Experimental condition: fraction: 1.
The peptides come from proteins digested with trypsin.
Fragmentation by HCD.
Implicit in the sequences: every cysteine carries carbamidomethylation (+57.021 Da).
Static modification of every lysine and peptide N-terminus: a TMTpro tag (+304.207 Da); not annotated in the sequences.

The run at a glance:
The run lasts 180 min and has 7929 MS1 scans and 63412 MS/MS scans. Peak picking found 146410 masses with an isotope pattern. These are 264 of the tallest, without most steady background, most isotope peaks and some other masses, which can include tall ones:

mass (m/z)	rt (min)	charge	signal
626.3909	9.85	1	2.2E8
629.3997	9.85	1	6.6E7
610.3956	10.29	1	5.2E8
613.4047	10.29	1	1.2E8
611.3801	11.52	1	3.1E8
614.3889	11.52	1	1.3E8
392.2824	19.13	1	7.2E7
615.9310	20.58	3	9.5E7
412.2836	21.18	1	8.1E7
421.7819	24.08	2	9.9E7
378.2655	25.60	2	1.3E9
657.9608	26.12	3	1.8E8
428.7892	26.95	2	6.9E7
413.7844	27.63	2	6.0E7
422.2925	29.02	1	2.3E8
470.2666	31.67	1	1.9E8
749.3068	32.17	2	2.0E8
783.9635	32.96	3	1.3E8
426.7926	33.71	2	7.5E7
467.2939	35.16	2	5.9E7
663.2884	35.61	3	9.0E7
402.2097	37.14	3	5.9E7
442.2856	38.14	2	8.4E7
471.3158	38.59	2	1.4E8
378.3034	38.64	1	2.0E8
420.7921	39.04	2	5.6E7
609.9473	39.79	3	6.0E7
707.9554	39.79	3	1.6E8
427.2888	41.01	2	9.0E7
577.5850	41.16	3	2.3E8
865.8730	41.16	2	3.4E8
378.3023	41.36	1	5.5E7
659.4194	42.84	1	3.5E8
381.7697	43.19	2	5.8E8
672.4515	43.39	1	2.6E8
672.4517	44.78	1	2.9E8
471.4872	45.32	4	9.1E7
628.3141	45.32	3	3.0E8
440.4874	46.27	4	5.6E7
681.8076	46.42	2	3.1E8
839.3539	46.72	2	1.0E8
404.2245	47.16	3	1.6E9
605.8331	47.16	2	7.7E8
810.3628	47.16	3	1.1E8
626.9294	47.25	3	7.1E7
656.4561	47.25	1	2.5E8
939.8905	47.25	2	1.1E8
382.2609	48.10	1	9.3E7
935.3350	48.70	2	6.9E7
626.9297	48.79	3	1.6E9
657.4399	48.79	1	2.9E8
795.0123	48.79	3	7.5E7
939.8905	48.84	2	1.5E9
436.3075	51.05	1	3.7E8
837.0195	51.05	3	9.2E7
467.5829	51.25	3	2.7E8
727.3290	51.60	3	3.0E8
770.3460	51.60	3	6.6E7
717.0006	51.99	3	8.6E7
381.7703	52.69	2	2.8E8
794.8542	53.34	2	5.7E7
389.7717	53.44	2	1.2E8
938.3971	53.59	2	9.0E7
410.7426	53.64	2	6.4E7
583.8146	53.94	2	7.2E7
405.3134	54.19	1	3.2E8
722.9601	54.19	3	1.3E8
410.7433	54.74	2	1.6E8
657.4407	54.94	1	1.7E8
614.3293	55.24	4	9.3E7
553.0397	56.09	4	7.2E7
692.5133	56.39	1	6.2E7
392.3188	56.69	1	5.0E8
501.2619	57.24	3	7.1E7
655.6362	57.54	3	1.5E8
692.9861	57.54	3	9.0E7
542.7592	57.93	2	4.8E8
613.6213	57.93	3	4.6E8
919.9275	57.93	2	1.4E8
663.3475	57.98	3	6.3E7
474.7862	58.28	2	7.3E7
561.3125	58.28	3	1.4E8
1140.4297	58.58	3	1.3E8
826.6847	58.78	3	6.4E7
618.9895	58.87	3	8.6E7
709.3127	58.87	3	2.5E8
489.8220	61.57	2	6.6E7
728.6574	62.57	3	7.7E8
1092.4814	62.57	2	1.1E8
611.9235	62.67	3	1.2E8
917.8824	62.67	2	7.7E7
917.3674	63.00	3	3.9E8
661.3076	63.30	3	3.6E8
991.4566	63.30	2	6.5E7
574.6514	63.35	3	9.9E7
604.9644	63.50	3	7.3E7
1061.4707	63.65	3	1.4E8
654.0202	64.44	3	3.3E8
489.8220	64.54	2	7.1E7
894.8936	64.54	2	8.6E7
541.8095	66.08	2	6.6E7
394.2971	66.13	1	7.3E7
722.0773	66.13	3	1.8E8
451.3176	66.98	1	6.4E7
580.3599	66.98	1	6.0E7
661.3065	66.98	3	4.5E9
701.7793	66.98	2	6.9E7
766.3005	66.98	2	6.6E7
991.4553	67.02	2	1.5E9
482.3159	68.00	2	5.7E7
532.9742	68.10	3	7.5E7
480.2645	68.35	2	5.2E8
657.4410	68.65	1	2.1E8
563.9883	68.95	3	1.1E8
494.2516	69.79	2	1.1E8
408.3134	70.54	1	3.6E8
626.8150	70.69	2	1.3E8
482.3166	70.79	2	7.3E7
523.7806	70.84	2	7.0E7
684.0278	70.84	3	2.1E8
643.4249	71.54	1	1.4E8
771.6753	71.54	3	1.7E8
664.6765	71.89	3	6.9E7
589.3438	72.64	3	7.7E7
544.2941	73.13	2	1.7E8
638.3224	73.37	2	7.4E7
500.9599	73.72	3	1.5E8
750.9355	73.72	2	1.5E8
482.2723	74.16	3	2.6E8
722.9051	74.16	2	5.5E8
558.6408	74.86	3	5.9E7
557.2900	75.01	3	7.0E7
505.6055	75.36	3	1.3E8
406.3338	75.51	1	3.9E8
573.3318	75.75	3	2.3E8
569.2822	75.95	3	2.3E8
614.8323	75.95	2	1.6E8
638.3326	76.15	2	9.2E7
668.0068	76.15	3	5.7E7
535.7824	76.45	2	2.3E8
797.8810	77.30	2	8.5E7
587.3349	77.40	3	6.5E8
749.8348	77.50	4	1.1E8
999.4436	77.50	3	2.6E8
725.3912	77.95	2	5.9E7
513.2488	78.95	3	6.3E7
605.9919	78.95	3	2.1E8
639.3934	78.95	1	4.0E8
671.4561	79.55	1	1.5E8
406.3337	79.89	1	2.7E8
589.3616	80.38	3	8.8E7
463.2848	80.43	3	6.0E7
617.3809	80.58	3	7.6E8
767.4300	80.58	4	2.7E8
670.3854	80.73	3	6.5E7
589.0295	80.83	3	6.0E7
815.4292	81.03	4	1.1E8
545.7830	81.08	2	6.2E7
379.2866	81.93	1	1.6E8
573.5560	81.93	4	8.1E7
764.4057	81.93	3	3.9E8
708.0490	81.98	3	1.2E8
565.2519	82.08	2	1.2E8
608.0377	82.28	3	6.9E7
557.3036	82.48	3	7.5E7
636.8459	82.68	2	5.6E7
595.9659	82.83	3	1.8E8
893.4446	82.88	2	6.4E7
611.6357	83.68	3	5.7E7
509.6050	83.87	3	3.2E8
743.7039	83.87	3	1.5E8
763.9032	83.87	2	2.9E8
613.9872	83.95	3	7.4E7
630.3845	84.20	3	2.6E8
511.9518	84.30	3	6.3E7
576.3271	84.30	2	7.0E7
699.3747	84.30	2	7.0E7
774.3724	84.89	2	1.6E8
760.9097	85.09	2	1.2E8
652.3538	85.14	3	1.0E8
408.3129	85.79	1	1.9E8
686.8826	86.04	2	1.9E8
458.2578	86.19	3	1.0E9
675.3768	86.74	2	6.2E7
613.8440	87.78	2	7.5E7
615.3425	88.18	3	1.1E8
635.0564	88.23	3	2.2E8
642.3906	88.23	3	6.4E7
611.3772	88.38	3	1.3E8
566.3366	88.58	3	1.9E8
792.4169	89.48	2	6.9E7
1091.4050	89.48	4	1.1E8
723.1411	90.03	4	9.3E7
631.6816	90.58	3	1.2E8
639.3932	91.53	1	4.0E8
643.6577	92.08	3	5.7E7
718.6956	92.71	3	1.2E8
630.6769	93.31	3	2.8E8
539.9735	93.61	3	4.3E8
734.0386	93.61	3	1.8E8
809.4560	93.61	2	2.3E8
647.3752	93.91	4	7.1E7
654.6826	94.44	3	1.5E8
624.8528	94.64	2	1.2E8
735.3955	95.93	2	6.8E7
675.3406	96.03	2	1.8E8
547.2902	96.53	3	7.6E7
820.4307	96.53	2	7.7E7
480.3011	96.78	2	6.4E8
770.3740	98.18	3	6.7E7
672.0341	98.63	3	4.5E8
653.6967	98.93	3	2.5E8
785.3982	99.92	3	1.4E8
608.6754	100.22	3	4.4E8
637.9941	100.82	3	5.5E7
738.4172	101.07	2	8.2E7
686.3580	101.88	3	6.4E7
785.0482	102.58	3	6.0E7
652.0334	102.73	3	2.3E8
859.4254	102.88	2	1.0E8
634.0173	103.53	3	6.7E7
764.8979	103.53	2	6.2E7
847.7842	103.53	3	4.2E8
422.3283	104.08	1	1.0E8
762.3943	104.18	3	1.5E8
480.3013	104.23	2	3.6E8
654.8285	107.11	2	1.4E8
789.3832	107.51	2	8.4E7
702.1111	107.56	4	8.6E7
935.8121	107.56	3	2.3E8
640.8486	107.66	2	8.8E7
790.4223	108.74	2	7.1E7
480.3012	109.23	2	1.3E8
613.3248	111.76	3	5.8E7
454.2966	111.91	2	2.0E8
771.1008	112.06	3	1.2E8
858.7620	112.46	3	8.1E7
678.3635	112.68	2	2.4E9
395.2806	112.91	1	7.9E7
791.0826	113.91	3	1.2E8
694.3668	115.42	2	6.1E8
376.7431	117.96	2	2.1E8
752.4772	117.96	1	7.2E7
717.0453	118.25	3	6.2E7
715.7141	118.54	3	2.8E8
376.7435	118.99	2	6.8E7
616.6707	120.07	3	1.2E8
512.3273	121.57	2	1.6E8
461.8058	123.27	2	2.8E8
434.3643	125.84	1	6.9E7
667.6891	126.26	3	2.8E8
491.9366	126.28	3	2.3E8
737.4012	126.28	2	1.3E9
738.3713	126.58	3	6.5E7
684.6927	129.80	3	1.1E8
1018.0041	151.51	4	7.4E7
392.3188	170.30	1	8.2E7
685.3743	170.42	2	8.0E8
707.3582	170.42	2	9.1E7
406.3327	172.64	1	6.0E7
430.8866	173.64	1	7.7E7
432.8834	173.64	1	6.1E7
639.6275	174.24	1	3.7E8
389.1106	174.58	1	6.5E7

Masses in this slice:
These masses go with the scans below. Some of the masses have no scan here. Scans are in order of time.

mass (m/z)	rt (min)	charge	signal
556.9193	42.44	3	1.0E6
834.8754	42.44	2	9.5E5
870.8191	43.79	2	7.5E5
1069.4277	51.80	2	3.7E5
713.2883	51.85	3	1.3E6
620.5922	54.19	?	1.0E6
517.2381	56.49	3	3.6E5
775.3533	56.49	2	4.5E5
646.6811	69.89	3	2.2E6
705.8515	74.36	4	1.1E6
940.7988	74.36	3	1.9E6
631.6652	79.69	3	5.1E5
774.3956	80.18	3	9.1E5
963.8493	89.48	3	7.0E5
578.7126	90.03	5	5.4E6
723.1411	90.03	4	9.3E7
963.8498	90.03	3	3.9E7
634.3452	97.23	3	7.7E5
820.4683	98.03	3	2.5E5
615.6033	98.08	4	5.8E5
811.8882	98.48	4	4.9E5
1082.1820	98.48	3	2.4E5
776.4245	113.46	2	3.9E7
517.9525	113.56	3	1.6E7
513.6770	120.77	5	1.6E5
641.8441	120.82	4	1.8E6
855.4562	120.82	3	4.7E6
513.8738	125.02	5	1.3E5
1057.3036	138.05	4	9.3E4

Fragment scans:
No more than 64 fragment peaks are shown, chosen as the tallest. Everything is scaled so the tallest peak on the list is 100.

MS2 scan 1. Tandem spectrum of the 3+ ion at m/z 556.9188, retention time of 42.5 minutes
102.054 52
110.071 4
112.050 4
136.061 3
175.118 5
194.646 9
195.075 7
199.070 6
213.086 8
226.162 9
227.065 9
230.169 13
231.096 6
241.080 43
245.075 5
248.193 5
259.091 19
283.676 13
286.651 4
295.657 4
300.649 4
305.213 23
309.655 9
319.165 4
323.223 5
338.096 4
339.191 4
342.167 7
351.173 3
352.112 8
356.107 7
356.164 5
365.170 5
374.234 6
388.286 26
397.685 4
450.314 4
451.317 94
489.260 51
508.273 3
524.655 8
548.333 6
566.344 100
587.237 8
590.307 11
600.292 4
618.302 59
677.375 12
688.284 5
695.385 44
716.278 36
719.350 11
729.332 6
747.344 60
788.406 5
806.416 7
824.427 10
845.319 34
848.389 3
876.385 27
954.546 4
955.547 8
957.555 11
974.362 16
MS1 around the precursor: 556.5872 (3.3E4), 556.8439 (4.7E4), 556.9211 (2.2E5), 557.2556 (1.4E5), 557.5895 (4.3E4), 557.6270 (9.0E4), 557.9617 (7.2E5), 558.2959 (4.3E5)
Call: S(ph)DEEEEDK, probability 99%
Labelled peaks: {"102.05": "Imm-E", "226.16": "y1(2+)", "227.07": "DE-18 internal", "231.10": "EE-28 internal", "241.08": "EE-18 internal", "245.08": "DE internal", "259.09": "EE internal", "283.68": "y2(2+)", "305.21": "intact tag", "339.19": "y3-18(2+)", "451.32": "y1", "489.26": "b2-98", "548.33": "y2-18", "566.34": "y2", "587.24": "b2", "618.30": "b3-98", "677.38": "y3-18", "688.28": "a3", "695.39": "y3", "716.28": "b3", "747.34": "b4-98", "806.42": "y4-18", "824.43": "y4", "845.32": "b4", "876.39": "b5-98", "974.36": "b5"}

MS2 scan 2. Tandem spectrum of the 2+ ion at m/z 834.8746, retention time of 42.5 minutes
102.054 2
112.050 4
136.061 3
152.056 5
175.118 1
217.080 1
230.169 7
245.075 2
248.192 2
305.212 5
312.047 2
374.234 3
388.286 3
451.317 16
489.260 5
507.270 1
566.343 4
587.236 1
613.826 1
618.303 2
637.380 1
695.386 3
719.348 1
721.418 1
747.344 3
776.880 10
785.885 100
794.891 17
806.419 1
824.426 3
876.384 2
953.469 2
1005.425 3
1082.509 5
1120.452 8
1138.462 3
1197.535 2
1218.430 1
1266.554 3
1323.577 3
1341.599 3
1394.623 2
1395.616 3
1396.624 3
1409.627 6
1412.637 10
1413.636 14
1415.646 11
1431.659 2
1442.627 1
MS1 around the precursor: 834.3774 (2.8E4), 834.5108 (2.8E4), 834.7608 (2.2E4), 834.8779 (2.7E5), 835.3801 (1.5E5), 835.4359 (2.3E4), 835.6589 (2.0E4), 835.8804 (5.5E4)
Same neutral mass as scan 1, at another charge and at about the same time. Shared peaks include scan 1's b2, y1, y2, y3 and y4.
Call: S(ph)DEEEEDK, probability 99%
Labelled peaks: {"102.05": "Imm-E", "217.08": "DE-28 internal", "245.08": "DE internal", "305.21": "intact tag", "451.32": "y1", "489.26": "b2-98", "566.34": "y2", "587.24": "b2", "618.30": "b3-98", "695.39": "y3", "747.34": "b4-98", "785.89": "precursor-98(2+)", "806.42": "y4-18", "824.43": "y4", "876.38": "b5-98", "953.47": "y5", "1005.43": "b6-98", "1082.51": "y6", "1120.45": "b7-98", "1197.54": "y7", "1218.43": "b7"}

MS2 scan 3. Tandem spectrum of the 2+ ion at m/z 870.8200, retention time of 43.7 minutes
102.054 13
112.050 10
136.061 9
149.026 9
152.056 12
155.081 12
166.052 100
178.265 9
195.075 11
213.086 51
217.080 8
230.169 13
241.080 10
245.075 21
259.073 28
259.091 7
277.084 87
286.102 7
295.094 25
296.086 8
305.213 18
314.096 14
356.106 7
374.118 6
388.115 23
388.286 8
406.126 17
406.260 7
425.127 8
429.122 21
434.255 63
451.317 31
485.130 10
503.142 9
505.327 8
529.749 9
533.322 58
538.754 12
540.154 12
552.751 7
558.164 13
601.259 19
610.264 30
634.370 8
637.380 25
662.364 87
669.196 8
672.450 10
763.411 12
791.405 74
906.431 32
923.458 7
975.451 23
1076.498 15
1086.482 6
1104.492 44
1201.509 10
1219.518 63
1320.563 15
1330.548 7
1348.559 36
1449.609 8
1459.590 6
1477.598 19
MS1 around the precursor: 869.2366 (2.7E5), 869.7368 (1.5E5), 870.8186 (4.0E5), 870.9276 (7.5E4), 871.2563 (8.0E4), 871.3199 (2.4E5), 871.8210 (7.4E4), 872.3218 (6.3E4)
Call: EVEEDS(ph)EDEEM(ox), probability 99%
Labelled peaks: {"102.05": "Imm-E", "166.05": "y1", "217.08": "ED-28 internal", "241.08": "EE-18 internal", "245.08": "ED internal", "259.09": "EE internal", "277.08": "y2-18", "295.09": "y2", "305.21": "intact tag", "356.11": "EED-18 internal", "374.12": "EED internal", "406.13": "y3-18", "406.26": "a1", "434.26": "b1", "505.33": "a2", "533.32": "b2", "634.37": "a3", "662.36": "b3", "763.41": "a4", "791.41": "b4", "906.43": "b5", "975.45": "b6-98", "1104.49": "b7-98", "1219.52": "b8-98", "1348.56": "b9-98", "1477.60": "b10-98"}

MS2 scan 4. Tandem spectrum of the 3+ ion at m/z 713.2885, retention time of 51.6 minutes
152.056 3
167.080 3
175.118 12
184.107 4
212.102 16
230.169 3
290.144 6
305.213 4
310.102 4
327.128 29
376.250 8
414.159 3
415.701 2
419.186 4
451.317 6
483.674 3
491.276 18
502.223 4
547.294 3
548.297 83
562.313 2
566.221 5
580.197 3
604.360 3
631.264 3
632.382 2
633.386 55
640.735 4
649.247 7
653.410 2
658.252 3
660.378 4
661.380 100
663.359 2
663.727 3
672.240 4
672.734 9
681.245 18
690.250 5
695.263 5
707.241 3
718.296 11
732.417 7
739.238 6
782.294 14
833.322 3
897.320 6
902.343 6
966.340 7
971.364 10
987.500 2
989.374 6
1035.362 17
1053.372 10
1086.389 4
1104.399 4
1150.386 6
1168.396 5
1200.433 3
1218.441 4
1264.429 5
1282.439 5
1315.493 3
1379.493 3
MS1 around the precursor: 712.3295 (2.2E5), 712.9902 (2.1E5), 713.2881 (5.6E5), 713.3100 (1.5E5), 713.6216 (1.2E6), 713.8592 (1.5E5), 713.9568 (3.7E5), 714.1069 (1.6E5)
Call: ADGIPNDSS(ph)DSEM(ox)EDR, probability 90%; ADGIPNDS(ph)SDSEM(ox)EDR, probability 10%
Labelled peaks under the best match: {"175.12": "y1", "184.11": "PN-28 internal", "212.10": "PN internal", "290.14": "y2", "305.21": "intact tag", "327.13": "PND internal", "376.25": "b1", "414.16": "PNDS internal", "419.19": "y3", "483.67": "y8-98(2+)", "491.28": "b2", "502.22": "y4-64", "548.30": "b3", "566.22": "y4", "631.26": "y5-64", "633.39": "a4", "661.38": "b4", "690.25": "y12-98(2+)", "695.26": "y5", "707.24": "y12-64(2+)", "718.30": "y6-64", "739.24": "y12(2+)", "782.29": "y6", "833.32": "y7-64", "897.32": "y7", "966.34": "y8-98", "987.50": "b7", "1053.37": "y9-98", "1168.40": "y10-98", "1282.44": "y11-98", "1379.49": "y12-98"}

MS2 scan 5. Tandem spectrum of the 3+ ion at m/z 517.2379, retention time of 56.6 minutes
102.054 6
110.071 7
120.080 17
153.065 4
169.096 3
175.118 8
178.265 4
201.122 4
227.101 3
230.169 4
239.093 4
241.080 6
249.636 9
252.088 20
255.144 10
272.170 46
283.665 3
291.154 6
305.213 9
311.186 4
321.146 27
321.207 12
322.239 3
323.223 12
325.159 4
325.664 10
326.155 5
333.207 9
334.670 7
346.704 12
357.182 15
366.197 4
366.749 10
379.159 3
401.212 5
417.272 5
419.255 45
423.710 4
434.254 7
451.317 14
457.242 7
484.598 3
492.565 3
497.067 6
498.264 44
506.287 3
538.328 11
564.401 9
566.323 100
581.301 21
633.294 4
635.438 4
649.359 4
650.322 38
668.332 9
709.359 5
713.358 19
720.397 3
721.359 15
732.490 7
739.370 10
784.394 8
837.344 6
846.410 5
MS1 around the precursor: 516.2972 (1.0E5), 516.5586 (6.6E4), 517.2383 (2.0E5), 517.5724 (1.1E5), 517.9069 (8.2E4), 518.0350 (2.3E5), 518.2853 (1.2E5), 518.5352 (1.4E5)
Call: NFM(ox)AST(ph)PEPR, probability 99%
Labelled peaks: {"102.05": "Imm-E", "120.08": "Imm-F", "175.12": "y1", "227.10": "PE internal", "249.64": "y4(2+)", "255.14": "y2-17", "272.17": "y2", "291.15": "y5-98(2+)", "305.21": "intact tag", "334.67": "y6-98(2+)", "401.21": "y3", "419.26": "b1", "498.26": "y4", "538.33": "a2", "566.32": "b2", "581.30": "y5-98", "649.36": "b3-64", "668.33": "y6-98", "713.36": "b3", "720.40": "b4-64", "739.37": "y7-98", "784.39": "b4", "837.34": "y7"}

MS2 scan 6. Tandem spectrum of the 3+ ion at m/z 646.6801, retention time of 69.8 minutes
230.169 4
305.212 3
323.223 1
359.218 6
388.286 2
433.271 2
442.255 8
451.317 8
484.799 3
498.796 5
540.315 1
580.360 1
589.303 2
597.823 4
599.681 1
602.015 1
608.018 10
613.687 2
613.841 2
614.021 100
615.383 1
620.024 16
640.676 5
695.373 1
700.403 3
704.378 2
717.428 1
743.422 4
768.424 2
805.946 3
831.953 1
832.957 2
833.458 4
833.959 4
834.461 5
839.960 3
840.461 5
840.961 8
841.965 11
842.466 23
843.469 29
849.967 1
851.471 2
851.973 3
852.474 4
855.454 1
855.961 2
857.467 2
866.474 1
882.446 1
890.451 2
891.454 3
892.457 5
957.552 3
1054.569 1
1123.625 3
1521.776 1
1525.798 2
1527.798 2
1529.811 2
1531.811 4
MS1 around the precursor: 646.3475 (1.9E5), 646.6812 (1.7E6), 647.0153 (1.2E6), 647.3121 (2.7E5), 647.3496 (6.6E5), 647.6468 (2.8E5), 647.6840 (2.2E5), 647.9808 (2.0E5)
Call: QQRPS(ph)LTEYK, probability 98%
Labelled peaks: {"305.21": "intact tag", "359.22": "b3(2+)", "433.27": "b1", "442.26": "b5-98(2+)", "451.32": "y1", "498.80": "b6-98(2+)", "589.30": "b7-18(2+)", "613.84": "b8-98(2+)", "614.02": "precursor-98(3+)", "640.68": "precursor-18(3+)", "695.37": "b9-98(2+)", "700.40": "b3-17", "717.43": "b3", "743.42": "y3", "957.55": "y5", "1123.63": "y7-98"}

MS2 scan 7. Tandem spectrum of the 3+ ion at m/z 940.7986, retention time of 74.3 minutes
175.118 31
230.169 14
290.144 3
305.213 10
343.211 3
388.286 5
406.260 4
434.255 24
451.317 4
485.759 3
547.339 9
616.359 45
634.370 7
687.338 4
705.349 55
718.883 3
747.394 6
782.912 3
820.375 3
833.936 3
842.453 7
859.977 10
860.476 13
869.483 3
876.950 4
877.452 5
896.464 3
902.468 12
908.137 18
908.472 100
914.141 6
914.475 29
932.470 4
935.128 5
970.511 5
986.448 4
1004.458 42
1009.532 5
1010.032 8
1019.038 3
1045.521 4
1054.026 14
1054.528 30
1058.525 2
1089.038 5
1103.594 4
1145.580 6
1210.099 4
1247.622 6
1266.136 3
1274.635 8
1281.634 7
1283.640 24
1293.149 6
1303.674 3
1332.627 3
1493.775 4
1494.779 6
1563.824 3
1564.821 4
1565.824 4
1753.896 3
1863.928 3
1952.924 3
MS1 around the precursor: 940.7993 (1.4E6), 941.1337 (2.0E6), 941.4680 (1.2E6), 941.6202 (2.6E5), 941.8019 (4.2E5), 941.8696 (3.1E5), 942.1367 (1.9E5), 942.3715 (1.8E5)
Call: ELS(ph)PEQSTAGKPSDGSSALDR, probability 95%
Labelled peaks: {"175.12": "y1", "290.14": "y2", "305.21": "intact tag", "406.26": "a1", "434.26": "b1", "547.34": "b2", "616.36": "b3-98", "687.34": "y7-18", "705.35": "y7", "718.88": "y11(2+)", "747.39": "y12(2+)", "782.91": "y13(2+)", "820.38": "y8", "842.45": "b5-98", "859.98": "b11-98(2+)", "860.48": "b11-98(2+) iso1", "876.95": "y15(2+)", "877.45": "y15(2+) iso1", "908.14": "precursor-98(3+)", "932.47": "y16-17(2+)", "935.13": "precursor-17(3+)", "970.51": "b6-98", "986.45": "y10-18", "1004.46": "y10", "1009.53": "b14-98(2+)", "1010.03": "b14-98(2+) iso1", "1045.52": "y18-17(2+)", "1054.03": "y18(2+)", "1054.53": "y18(2+) iso1", "1058.53": "b14(2+)", "1493.78": "y12", "1494.78": "y12 iso1", "1564.82": "y13", "1565.82": "y13 iso1", "1863.93": "y16-17"}

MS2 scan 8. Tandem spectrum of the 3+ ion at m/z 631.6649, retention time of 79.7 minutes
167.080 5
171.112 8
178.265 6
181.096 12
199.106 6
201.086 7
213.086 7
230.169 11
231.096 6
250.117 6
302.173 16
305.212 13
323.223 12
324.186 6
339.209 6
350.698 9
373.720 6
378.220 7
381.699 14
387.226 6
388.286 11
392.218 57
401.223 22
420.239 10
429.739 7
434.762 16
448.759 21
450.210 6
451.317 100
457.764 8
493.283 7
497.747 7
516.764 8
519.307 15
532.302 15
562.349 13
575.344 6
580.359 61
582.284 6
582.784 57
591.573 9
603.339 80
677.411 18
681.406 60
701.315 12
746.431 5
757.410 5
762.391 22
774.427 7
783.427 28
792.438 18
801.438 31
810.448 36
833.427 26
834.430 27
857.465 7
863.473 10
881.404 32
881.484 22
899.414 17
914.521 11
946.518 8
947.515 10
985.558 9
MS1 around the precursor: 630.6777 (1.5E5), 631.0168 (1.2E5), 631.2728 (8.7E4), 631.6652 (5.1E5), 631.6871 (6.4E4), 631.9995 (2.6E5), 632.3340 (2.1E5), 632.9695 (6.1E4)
Call: SAS(ph)APTLAETEK, probability 65%; S(ph)ASAPTLAETEK, probability 35%
Labelled peaks under the best match: {"171.11": "PT-28 internal", "181.10": "PT-18 internal", "199.11": "PT internal", "201.09": "AE internal", "213.09": "ET-18 internal", "231.10": "ET internal", "305.21": "intact tag", "451.32": "y1", "532.30": "b3-98", "562.35": "y2-18", "580.36": "y2", "603.34": "b4-98", "681.41": "y3", "701.32": "b4", "792.44": "y4-18", "801.44": "b6-98", "810.45": "y4", "863.47": "y5-18", "881.40": "b6-18", "881.48": "y5", "899.41": "b6", "914.52": "b7-98", "985.56": "b8-98"}

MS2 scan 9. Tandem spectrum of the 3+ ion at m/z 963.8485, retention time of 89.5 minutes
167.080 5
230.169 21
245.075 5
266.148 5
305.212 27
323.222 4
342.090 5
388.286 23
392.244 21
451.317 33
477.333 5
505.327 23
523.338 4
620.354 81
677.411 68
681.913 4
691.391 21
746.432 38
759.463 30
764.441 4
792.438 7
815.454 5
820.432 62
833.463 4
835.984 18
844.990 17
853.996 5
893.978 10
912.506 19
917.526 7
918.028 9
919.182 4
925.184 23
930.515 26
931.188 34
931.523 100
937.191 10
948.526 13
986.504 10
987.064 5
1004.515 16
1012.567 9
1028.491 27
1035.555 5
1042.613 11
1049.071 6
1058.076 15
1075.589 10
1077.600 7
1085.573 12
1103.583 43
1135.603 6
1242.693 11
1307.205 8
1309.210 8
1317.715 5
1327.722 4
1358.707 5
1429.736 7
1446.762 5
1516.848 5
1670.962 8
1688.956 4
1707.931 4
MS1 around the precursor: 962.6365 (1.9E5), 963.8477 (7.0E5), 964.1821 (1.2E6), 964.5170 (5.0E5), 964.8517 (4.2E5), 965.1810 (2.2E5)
Call: SLDAEPSVPSAAKPSS(ph)PEK, probability 90%; SLDAEPSVPSAAKPS(ph)SPEK, probability 10%
Labelled peaks under the best match: {"305.21": "intact tag", "392.24": "b1", "451.32": "y1", "477.33": "a2", "505.33": "b2", "620.35": "b3", "677.41": "y3", "681.91": "y7-98(2+)", "691.39": "b4", "746.43": "y4-98", "759.46": "PSAAK internal", "792.44": "a5", "820.43": "b5", "833.46": "y5-98", "844.99": "y11-98(2+)", "893.98": "y11(2+)", "930.52": "y6-98", "931.19": "precursor-98(3+)", "931.52": "b13(2+)", "986.50": "b7-18", "1004.52": "b7", "1028.49": "y6", "1035.56": "y14(2+)", "1058.08": "b16-98(2+)", "1075.59": "a8", "1085.57": "b8-18", "1103.58": "b8", "1135.60": "y16(2+)", "1358.71": "b11", "1429.74": "b12"}

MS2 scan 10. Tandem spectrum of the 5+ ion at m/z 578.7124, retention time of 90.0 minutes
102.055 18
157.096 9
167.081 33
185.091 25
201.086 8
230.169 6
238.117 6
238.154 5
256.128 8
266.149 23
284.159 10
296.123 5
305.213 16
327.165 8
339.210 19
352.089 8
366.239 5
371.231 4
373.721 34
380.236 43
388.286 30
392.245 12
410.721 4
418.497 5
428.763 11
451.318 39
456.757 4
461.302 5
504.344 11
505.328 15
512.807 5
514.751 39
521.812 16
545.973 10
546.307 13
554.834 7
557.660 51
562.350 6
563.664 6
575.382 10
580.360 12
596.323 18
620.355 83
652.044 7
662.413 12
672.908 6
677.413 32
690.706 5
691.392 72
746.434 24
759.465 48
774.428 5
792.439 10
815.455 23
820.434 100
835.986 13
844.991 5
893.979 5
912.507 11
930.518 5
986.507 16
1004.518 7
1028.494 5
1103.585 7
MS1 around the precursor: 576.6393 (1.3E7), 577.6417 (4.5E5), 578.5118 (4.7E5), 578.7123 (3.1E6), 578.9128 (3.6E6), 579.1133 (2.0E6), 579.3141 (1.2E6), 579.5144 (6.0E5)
Same neutral mass as scan 9, in a different charge state. The peaks in common include scan 9's b4, b5, b7, b8, y1, y3, y6 and y11(2+).
Call: SLDAEPSVPSAAKPSS(ph)PEK, probability 99%
Labelled peaks: {"102.06": "Imm-E", "157.10": "PS-28 internal", "167.08": "PS-18 internal", "185.09": "PS internal", "201.09": "AE internal", "238.12": "PSA-18 internal", "256.13": "PSA internal", "266.15": "PSV-18 internal", "284.16": "PSV internal", "305.21": "intact tag", "327.17": "PSAA internal", "339.21": "y3(2+)", "352.09": "PSS(ph) internal", "373.72": "y4-98(2+)", "392.25": "b1", "451.32": "y1", "504.34": "AK internal", "505.33": "b2", "514.75": "y6(2+)", "562.35": "y2-18", "575.38": "AAK internal", "580.36": "y2", "596.32": "y11(3+)", "620.36": "b3", "662.41": "SAAK internal", "677.41": "y3", "690.71": "y14(3+)", "691.39": "b4", "746.43": "y4-98", "759.47": "PSAAK internal", "792.44": "a5", "820.43": "b5", "844.99": "y11-98(2+)", "893.98": "y11(2+)", "930.52": "y6-98", "986.51": "b7-18", "1004.52": "b7", "1028.49": "y6", "1103.59": "b8"}

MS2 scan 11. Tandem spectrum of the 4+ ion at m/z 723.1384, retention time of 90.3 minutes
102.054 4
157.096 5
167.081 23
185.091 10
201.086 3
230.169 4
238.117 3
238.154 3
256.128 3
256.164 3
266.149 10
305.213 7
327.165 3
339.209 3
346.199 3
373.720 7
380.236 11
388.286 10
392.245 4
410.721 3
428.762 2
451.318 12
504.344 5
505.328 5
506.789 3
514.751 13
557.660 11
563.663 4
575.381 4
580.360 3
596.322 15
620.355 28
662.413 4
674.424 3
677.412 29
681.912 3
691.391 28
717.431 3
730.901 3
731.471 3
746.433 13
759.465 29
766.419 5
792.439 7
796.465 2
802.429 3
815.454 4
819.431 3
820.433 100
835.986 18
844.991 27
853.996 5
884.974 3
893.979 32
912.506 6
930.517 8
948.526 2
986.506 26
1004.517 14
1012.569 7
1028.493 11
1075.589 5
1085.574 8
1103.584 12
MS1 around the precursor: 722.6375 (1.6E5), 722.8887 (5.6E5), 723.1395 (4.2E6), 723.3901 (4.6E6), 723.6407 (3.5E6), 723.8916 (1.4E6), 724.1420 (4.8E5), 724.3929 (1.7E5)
Same neutral mass as scan 9, in a different charge state. Shared peaks include that scan's b4, b5, b7, b8, y1, y3, y6 and y11(2+).
Call: SLDAEPSVPSAAKPSS(ph)PEK, probability 98%
Labelled peaks: {"102.05": "Imm-E", "157.10": "PS-28 internal", "167.08": "PS-18 internal", "185.09": "PS internal", "201.09": "AE internal", "238.12": "PSA-18 internal", "256.13": "PSA internal", "305.21": "intact tag", "327.17": "PSAA internal", "339.21": "y3(2+)", "373.72": "y4-98(2+)", "392.25": "b1", "451.32": "y1", "504.34": "AK internal", "505.33": "b2", "514.75": "y6(2+)", "575.38": "AAK internal", "580.36": "y2", "596.32": "y11(3+)", "620.36": "b3", "662.41": "SAAK internal", "677.41": "y3", "681.91": "y7-98(2+)", "691.39": "b4", "717.43": "y8-98(2+)", "730.90": "y7(2+)", "746.43": "y4-98", "759.47": "PSAAK internal", "766.42": "y8(2+)", "792.44": "a5", "796.47": "y10-98(2+)", "802.43": "b5-18", "820.43": "b5", "844.99": "y11-98(2+)", "884.97": "y11-18(2+)", "893.98": "y11(2+)", "930.52": "y6-98", "986.51": "b7-18", "1004.52": "b7", "1028.49": "y6", "1075.59": "a8", "1085.57": "b8-18", "1103.58": "b8"}

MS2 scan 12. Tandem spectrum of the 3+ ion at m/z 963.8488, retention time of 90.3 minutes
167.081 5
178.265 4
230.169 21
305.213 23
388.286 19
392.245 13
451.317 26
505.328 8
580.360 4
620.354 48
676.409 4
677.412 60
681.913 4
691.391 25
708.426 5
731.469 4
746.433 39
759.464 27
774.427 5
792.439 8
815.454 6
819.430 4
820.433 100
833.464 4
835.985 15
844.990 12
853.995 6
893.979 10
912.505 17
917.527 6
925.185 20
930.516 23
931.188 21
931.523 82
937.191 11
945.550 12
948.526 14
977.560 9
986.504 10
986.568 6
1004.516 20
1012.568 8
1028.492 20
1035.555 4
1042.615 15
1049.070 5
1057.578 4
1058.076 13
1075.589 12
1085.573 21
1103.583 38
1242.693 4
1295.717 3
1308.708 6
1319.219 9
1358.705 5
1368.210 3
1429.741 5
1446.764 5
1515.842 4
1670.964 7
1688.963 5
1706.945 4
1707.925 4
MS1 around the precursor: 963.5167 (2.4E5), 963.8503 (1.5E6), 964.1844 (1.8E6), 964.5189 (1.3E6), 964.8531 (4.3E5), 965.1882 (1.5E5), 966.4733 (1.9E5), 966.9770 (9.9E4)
The same neutral mass as scan 11, at another charge and at about the same time. Recurring here: that scan's b5, b7, b8, y1, y2, y3, y6 and y11(2+).
Call: SLDAEPSVPSAAKPSS(ph)PEK, probability 95%
Labelled peaks: {"305.21": "intact tag", "392.25": "b1", "451.32": "y1", "505.33": "b2", "580.36": "y2", "620.35": "b3", "677.41": "y3", "681.91": "y7-98(2+)", "691.39": "b4", "746.43": "y4-98", "759.46": "PSAAK internal", "792.44": "a5", "820.43": "b5", "833.46": "y5-98", "844.99": "y11-98(2+)", "893.98": "y11(2+)", "930.52": "y6-98", "931.19": "precursor-98(3+)", "931.52": "b13(2+)", "986.50": "b7-18", "986.57": "y14-98(2+)", "1004.52": "b7", "1028.49": "y6", "1035.56": "y14(2+)", "1058.08": "b16-98(2+)", "1075.59": "a8", "1085.57": "b8-18", "1103.58": "b8", "1358.71": "b11", "1429.74": "b12", "1688.96": "y11-98"}

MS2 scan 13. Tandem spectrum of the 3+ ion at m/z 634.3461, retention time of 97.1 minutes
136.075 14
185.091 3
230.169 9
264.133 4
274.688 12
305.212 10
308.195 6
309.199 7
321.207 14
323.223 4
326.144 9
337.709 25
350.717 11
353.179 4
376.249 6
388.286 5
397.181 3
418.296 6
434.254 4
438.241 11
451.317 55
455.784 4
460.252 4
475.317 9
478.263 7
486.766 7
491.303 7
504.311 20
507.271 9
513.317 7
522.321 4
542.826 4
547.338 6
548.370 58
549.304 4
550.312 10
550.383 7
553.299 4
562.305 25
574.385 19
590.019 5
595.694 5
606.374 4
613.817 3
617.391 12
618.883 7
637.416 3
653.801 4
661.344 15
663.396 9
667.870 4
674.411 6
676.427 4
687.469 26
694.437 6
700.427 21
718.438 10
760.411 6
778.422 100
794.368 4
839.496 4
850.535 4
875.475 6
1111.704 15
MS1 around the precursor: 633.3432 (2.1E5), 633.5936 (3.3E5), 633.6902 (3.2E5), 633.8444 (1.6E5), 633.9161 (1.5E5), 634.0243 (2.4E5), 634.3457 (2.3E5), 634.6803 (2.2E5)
Call: GTSLDPPLTS(ph)PK, probability 98%
Labelled peaks: {"274.69": "y2(2+)", "305.21": "intact tag", "308.20": "PPL internal", "309.20": "y3-98(2+)", "451.32": "y1", "513.32": "y7-98(2+)", "522.32": "a3", "548.37": "y2", "550.31": "b3", "553.30": "y7-18(2+)", "562.31": "y7(2+)", "617.39": "y3-98", "663.40": "b4", "718.44": "y4-98", "760.41": "b5-18", "778.42": "b5", "875.48": "b6"}

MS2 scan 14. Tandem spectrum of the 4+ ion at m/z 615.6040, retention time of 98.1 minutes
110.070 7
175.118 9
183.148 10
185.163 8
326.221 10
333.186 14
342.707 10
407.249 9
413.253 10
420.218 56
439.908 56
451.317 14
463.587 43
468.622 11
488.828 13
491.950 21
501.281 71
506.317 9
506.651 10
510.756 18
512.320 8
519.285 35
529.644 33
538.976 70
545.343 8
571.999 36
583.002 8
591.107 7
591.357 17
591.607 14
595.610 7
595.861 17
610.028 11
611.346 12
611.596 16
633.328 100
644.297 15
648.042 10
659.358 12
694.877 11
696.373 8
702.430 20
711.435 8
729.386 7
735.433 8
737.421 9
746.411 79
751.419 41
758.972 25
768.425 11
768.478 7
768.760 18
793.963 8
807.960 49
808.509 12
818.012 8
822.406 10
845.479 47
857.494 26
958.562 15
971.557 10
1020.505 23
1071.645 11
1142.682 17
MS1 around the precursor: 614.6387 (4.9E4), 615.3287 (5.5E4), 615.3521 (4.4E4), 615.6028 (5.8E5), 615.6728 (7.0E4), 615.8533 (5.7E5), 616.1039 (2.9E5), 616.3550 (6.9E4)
Call: KRT(ph)QDALIVLNVSGTR, probability 99%
Labelled peaks: {"175.12": "y1", "333.19": "y3", "420.22": "y4", "439.91": "b5(3+)", "463.59": "b6(3+)", "488.83": "b3-98(2+)", "501.28": "b7(3+)", "519.29": "y5", "538.98": "b8(3+)", "572.00": "b9(3+)", "591.11": "precursor-98(4+)", "591.36": "precursor-98(4+) iso1", "591.61": "precursor-98(4+) iso2", "611.35": "precursor-17(4+)", "611.60": "precursor-17(4+) iso1", "633.33": "y6", "659.36": "b5(2+)", "694.88": "b6(2+)", "702.43": "b7-98(2+)", "729.39": "y7-17", "746.41": "y7", "751.42": "b7(2+)", "758.97": "b8-98(2+)", "807.96": "b8(2+)", "808.51": "b9-98(2+)", "845.48": "y8", "857.49": "b9(2+)", "958.56": "y9", "1071.65": "y10", "1142.68": "y11"}

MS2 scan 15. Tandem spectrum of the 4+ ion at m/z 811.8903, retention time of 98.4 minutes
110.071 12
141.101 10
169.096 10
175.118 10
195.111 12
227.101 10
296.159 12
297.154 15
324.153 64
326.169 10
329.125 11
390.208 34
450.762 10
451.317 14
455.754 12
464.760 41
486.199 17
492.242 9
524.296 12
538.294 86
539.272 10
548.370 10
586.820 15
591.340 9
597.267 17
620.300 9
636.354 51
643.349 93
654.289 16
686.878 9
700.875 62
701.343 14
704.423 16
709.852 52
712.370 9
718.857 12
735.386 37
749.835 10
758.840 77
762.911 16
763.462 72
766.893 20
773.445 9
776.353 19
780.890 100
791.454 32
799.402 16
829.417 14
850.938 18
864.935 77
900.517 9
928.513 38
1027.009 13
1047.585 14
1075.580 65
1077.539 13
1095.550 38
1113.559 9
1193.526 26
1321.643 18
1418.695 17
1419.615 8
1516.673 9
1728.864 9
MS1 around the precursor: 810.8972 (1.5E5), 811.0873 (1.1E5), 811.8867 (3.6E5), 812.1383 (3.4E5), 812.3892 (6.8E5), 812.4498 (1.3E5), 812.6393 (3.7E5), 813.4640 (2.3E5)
Call: ANTLSHFPVECPAPPEPAQSS(ph)PGVSQR, probability 90%; ANTLSHFPVECPAPPEPAQS(ph)SPGVSQR, probability 5%
Labelled peaks under the best match: {"110.07": "Imm-H", "141.10": "PA-28 internal", "169.10": "PA internal", "175.12": "y1", "195.11": "PP internal", "227.10": "PE internal", "297.15": "PAQ internal", "324.15": "PPE internal", "326.17": "PVE internal", "329.13": "CPA internal", "390.21": "y3", "455.75": "b6-18(2+)", "464.76": "b6(2+)", "486.20": "PVEC internal", "492.24": "PAPPE internal", "538.29": "b7(2+)", "586.82": "b8(2+)", "591.34": "b3", "597.27": "y11(2+)", "620.30": "PPEPAQ internal", "636.35": "b9(2+)", "643.35": "y6", "654.29": "PVECPA internal", "700.88": "b10(2+)", "704.42": "b4", "709.85": "y14-98(2+)", "712.37": "y7-98", "749.84": "y14-18(2+)", "758.84": "y14(2+)", "763.46": "a5", "773.45": "b5-18", "780.89": "b11(2+)", "791.45": "b5", "799.40": "y8-98", "829.42": "b12(2+)", "864.94": "b13(2+)", "900.52": "a6", "928.51": "b6", "1047.59": "a7", "1075.58": "b7", "1095.55": "y11-98", "1193.53": "y11", "1321.64": "y13-98", "1418.70": "y14-98", "1419.62": "y13", "1516.67": "y14", "1728.86": "b13"}

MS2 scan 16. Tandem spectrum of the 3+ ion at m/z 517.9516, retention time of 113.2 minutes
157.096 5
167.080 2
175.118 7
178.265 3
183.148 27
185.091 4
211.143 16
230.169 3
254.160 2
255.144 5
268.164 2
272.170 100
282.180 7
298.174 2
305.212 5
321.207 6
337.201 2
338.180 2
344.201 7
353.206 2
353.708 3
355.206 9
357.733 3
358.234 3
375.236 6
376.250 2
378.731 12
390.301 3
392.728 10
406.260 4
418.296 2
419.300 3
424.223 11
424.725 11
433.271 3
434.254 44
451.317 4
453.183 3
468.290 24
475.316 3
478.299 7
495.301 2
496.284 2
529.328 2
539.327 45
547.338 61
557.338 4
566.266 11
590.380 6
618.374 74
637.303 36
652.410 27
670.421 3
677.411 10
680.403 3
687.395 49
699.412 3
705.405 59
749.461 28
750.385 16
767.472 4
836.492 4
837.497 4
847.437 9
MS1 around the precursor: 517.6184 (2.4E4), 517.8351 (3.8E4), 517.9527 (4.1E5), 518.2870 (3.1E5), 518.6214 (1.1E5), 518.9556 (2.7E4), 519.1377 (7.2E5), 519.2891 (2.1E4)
Call: ELASPLALT(ph)PR, probability 99%
Labelled peaks: {"157.10": "SP-28 internal", "167.08": "SP-18 internal", "175.12": "y1", "183.15": "PL-28 internal", "185.09": "SP internal", "211.14": "PL internal", "254.16": "y2-18", "255.14": "y2-17", "272.17": "y2", "282.18": "PLA internal", "298.17": "SPL internal", "305.21": "intact tag", "355.21": "y3-98", "375.24": "y7-98(2+)", "406.26": "a1", "424.22": "y7(2+)", "424.73": "y7(2+) iso1", "434.25": "b1", "453.18": "y3", "468.29": "y4-98", "529.33": "b2-18", "539.33": "y5-98", "547.34": "b2", "566.27": "y4", "590.38": "a3", "618.37": "b3", "637.30": "y5", "652.41": "y6-98", "677.41": "a4", "687.40": "b4-18", "705.41": "b4", "749.46": "y7-98", "750.39": "y6", "836.49": "y8-98", "837.50": "y8-98 iso1", "847.44": "y7"}

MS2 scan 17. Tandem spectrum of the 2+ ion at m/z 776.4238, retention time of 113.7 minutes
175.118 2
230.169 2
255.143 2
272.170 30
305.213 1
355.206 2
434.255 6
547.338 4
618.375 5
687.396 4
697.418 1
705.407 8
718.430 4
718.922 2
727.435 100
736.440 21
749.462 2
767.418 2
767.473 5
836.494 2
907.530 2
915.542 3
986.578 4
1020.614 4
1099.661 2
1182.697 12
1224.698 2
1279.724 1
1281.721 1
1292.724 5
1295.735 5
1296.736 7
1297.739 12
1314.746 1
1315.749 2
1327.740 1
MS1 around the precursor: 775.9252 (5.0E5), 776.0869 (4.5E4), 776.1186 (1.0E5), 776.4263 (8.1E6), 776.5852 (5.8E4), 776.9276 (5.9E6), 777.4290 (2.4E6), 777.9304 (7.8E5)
The same neutral mass as scan 16, in a different charge state. Recurring here: scan 16's b1, b2, b3, b4, y1 and y2.
Call: ELASPLALT(ph)PR, probability 99%
Labelled peaks: {"175.12": "y1", "255.14": "y2-17", "272.17": "y2", "305.21": "intact tag", "355.21": "y3-98", "434.26": "b1", "547.34": "b2", "618.38": "b3", "687.40": "b4-18", "705.41": "b4", "727.44": "precursor-98(2+)", "749.46": "y7-98", "767.42": "precursor-18(2+)", "836.49": "y8-98", "907.53": "y9-98", "915.54": "b6", "986.58": "b7", "1020.61": "y10-98", "1099.66": "b8", "1182.70": "b9-98"}

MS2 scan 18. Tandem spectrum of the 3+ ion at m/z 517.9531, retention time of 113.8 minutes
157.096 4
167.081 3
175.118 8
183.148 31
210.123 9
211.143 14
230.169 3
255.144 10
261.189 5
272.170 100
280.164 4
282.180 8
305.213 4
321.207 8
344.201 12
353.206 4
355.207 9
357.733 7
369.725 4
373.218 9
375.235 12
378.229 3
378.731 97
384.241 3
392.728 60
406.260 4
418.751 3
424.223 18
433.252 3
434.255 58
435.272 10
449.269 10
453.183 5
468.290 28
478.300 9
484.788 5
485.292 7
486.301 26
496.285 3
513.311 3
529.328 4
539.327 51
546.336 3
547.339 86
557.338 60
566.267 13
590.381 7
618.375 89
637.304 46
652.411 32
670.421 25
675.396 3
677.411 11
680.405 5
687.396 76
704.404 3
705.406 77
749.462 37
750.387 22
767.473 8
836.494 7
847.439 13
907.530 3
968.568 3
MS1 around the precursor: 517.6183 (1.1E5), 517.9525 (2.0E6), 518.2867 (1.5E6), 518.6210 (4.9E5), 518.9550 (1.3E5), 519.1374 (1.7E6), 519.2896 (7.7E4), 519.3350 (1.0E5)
The same neutral mass as scan 17, in a different charge state and at about the same time. The peaks in common include that scan's b1, b2, b3, b4, y1 and y2.
Call: ELASPLALT(ph)PR, probability 95%
Labelled peaks: {"175.12": "y1", "183.15": "PL-28 internal", "211.14": "PL internal", "255.14": "y2-17", "272.17": "y2", "282.18": "PLA internal", "305.21": "intact tag", "355.21": "y3-98", "375.24": "y7-98(2+)", "406.26": "a1", "418.75": "y8-98(2+)", "424.22": "y7(2+)", "434.26": "b1", "453.18": "y3", "468.29": "y4-98", "485.29": "precursor-98(3+)", "529.33": "b2-18", "539.33": "y5-98", "547.34": "b2", "566.27": "y4", "590.38": "a3", "618.38": "b3", "637.30": "y5", "652.41": "y6-98", "677.41": "a4", "687.40": "b4-18", "705.41": "b4", "749.46": "y7-98", "750.39": "y6", "836.49": "y8-98", "847.44": "y7", "907.53": "y9-98", "968.57": "b7-18"}

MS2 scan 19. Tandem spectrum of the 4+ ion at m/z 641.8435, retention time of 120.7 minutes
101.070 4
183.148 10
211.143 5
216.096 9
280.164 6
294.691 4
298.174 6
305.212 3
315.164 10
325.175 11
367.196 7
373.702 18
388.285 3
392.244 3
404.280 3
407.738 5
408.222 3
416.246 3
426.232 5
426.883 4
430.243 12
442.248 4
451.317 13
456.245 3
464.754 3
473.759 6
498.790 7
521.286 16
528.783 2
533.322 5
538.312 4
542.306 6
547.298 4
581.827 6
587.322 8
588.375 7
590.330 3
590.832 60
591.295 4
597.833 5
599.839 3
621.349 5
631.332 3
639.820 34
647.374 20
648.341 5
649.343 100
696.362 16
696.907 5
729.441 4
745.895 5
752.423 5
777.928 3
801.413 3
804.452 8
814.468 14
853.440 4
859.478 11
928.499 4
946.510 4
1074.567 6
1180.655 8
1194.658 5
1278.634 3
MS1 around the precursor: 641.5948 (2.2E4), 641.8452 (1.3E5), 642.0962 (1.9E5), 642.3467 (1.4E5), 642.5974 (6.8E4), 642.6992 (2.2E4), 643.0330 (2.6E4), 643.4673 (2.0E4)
Call: SEQPLSQVLPSLS(ph)PEHK, probability 98%
Labelled peaks: {"101.07": "Imm-Q", "183.15": "PL-28 internal", "211.14": "PL internal", "216.10": "SQ internal", "280.16": "PLS-18 internal", "294.69": "y2(2+)", "298.17": "PLS internal", "305.21": "intact tag", "315.16": "SQV internal", "392.24": "b1", "407.74": "y4(2+)", "426.23": "QPLS internal", "426.88": "y8(3+)", "442.25": "y5-98(2+)", "451.32": "y1", "498.79": "y6-98(2+)", "521.29": "b2", "542.31": "y7-98(2+)", "588.38": "y2", "590.83": "y8-98(2+)", "591.30": "y7(2+)", "621.35": "a3", "631.33": "b3-18", "639.82": "y8(2+)", "647.37": "y9-98(2+)", "649.34": "b3", "696.36": "y9(2+)", "696.91": "y10-98(2+)", "745.90": "y10(2+)", "801.41": "y11-17(2+)", "804.45": "y12-98(2+)", "814.47": "y4", "853.44": "y12(2+)", "859.48": "b5", "928.50": "b6-18", "946.51": "b6", "1074.57": "b7", "1180.66": "y8-98", "1278.63": "y8"}

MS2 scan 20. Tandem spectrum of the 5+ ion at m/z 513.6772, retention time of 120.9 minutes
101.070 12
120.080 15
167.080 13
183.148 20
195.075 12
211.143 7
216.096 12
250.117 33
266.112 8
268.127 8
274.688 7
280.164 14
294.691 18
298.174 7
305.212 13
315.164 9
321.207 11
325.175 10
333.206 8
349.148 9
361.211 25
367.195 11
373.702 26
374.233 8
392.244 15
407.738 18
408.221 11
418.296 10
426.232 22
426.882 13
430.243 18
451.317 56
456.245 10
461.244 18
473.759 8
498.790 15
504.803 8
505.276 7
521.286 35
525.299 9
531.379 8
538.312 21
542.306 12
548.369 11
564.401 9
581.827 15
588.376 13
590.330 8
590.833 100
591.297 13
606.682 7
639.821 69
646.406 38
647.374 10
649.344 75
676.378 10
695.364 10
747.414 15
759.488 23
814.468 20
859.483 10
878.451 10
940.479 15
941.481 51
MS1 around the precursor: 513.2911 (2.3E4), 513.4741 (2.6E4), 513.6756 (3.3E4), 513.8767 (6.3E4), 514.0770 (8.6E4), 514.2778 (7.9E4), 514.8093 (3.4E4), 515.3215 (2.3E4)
Same neutral mass as scan 19, at another charge and at about the same time. Shared peaks include scan 19's y1, y2, y2(2+), y4, y4(2+), y7(2+), y8(2+) and y8(3+).
Call: SEQPLSQVLPSLS(ph)PEHK, probability 95%
Labelled peaks: {"101.07": "Imm-Q", "183.15": "PL-28 internal", "211.14": "PL internal", "216.10": "SQ internal", "280.16": "PLS-18 internal", "294.69": "y2(2+)", "298.17": "PLS internal", "305.21": "intact tag", "315.16": "SQV internal", "392.24": "b1", "407.74": "y4(2+)", "426.23": "QPLS internal", "426.88": "y8(3+)", "451.32": "y1", "498.79": "y6-98(2+)", "521.29": "b2", "525.30": "PLSQV internal", "542.31": "y7-98(2+)", "588.38": "y2", "590.83": "y8-98(2+)", "591.30": "y7(2+)", "639.82": "y8(2+)", "647.37": "y9-98(2+)", "649.34": "b3", "814.47": "y4", "859.48": "b5"}

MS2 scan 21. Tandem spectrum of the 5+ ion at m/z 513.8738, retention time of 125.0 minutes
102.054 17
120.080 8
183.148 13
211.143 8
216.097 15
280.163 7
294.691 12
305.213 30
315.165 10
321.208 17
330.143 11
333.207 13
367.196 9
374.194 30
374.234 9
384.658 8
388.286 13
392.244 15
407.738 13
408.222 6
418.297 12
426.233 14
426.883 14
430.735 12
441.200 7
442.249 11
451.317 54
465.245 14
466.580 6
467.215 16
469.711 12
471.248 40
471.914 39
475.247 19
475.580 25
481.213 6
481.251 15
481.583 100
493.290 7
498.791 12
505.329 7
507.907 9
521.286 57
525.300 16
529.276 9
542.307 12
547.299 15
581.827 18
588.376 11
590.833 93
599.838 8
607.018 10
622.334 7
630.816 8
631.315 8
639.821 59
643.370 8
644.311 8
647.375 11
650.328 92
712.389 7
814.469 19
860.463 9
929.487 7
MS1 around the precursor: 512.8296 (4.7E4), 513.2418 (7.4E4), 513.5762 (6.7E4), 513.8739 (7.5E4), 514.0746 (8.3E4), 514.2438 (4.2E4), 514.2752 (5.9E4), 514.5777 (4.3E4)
Compared with scan 20, the neutral mass is about 0.98 Da heavier. Shared peaks include scan 20's b2, y1, y2, y2(2+), y4, y4(2+), y8(2+) and y8(3+). Moved by the same mass: scan 20's b3 to 650.33, b5 to 860.46.
Call: SEQ(deam)PLSQVLPS(ph)LSPEHK, probability 65%
Labelled peaks: {"102.05": "Imm-E", "183.15": "PL-28 internal", "211.14": "PL internal", "216.10": "SQ internal", "294.69": "y2(2+)", "305.21": "intact tag", "315.17": "SQV internal", "392.24": "b1", "407.74": "y4(2+)", "426.23": "PLSQ internal", "426.88": "y8(3+)", "442.25": "y5-18(2+)", "451.32": "y1", "493.29": "a2", "498.79": "y6-18(2+)", "521.29": "b2", "525.30": "PLSQV internal", "542.31": "y7-98(2+)", "588.38": "y2", "590.83": "y8-98(2+)", "622.33": "a3", "630.82": "y8-18(2+)", "631.32": "y8-18(2+) iso1", "639.82": "y8(2+)", "647.38": "y9-98(2+)", "650.33": "b3", "814.47": "y4", "860.46": "b5", "929.49": "b6-18"}

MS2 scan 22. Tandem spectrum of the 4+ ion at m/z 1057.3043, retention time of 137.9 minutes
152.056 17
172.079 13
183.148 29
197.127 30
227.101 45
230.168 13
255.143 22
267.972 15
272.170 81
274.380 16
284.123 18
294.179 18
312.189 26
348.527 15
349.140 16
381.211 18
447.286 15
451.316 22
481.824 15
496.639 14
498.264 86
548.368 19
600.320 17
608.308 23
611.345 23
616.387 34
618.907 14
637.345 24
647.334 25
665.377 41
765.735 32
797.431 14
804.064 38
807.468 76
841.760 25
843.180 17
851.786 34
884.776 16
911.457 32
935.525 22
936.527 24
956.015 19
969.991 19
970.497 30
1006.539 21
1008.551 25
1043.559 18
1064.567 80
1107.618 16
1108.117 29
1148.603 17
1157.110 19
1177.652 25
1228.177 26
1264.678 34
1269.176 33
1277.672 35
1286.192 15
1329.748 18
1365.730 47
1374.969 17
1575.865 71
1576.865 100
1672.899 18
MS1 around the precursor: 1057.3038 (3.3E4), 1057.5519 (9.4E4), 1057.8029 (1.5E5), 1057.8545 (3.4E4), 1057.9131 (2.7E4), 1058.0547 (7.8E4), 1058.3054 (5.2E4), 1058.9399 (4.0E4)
Call: KSS(ph)VRT(ph)PESVVSTGPELQPLTSIEQPVIPEPR, probability 60%; KS(ph)SVRT(ph)PESVVSTGPELQPLTSIEQPVIPEPR, probability 30%
Labelled peaks under the best match: {"197.13": "PV internal", "227.10": "PE internal", "255.14": "y2-17", "272.17": "y2", "284.12": "GPE internal", "294.18": "PLT-18 internal", "312.19": "PLT internal", "447.29": "b3-98(2+)", "498.26": "y4", "611.35": "y5", "665.38": "b6-98(2+)", "804.06": "b16(3+)", "807.47": "y7", "841.76": "b17(3+)", "911.46": "b10-18(2+)", "935.53": "y8", "936.53": "y8 iso1", "969.99": "b11(2+)", "970.50": "b11(2+) iso1", "1043.56": "b14-98(2+)", "1064.57": "y9", "1177.65": "y10", "1264.68": "y11", "1329.75": "b6-98", "1365.73": "y12", "1575.87": "y14", "1576.87": "y14 iso1"}

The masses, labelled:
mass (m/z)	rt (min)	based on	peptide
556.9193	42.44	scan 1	S(ph)DEEEEDK
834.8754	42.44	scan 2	S(ph)DEEEEDK
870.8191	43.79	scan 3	EVEEDS(ph)EDEEM(ox)
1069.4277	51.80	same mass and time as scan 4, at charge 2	ADGIPNDSS(ph)DSEM(ox)EDR (site uncertain)
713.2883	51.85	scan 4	ADGIPNDSS(ph)DSEM(ox)EDR (site uncertain)
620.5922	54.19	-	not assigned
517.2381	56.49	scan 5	NFM(ox)AST(ph)PEPR
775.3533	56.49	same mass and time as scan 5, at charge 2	NFM(ox)AST(ph)PEPR
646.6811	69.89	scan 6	QQRPS(ph)LTEYK
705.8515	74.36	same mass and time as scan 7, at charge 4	ELS(ph)PEQSTAGKPSDGSSALDR
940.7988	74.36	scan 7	ELS(ph)PEQSTAGKPSDGSSALDR
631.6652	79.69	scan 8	SAS(ph)APTLAETEK (site uncertain)
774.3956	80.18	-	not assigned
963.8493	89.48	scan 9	SLDAEPSVPSAAKPSS(ph)PEK (site uncertain)
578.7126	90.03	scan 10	SLDAEPSVPSAAKPSS(ph)PEK
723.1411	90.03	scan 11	SLDAEPSVPSAAKPSS(ph)PEK
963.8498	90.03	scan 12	SLDAEPSVPSAAKPSS(ph)PEK
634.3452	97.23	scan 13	GTSLDPPLTS(ph)PK
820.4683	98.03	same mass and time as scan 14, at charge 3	KRT(ph)QDALIVLNVSGTR
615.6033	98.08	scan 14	KRT(ph)QDALIVLNVSGTR
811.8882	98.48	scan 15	ANTLSHFPVECPAPPEPAQSS(ph)PGVSQR (site uncertain)
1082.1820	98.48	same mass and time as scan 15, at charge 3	ANTLSHFPVECPAPPEPAQSS(ph)PGVSQR (site uncertain)
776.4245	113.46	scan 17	ELASPLALT(ph)PR
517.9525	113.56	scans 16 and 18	ELASPLALT(ph)PR
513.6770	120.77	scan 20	SEQPLSQVLPSLS(ph)PEHK
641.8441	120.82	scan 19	SEQPLSQVLPSLS(ph)PEHK
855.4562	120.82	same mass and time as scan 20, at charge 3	SEQPLSQVLPSLS(ph)PEHK
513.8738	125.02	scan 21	SEQ(deam)PLSQVLPS(ph)LSPEHK (uncertain)
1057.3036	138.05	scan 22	KSS(ph)VRT(ph)PESVVSTGPELQPLTSIEQPVIPEPR (site uncertain)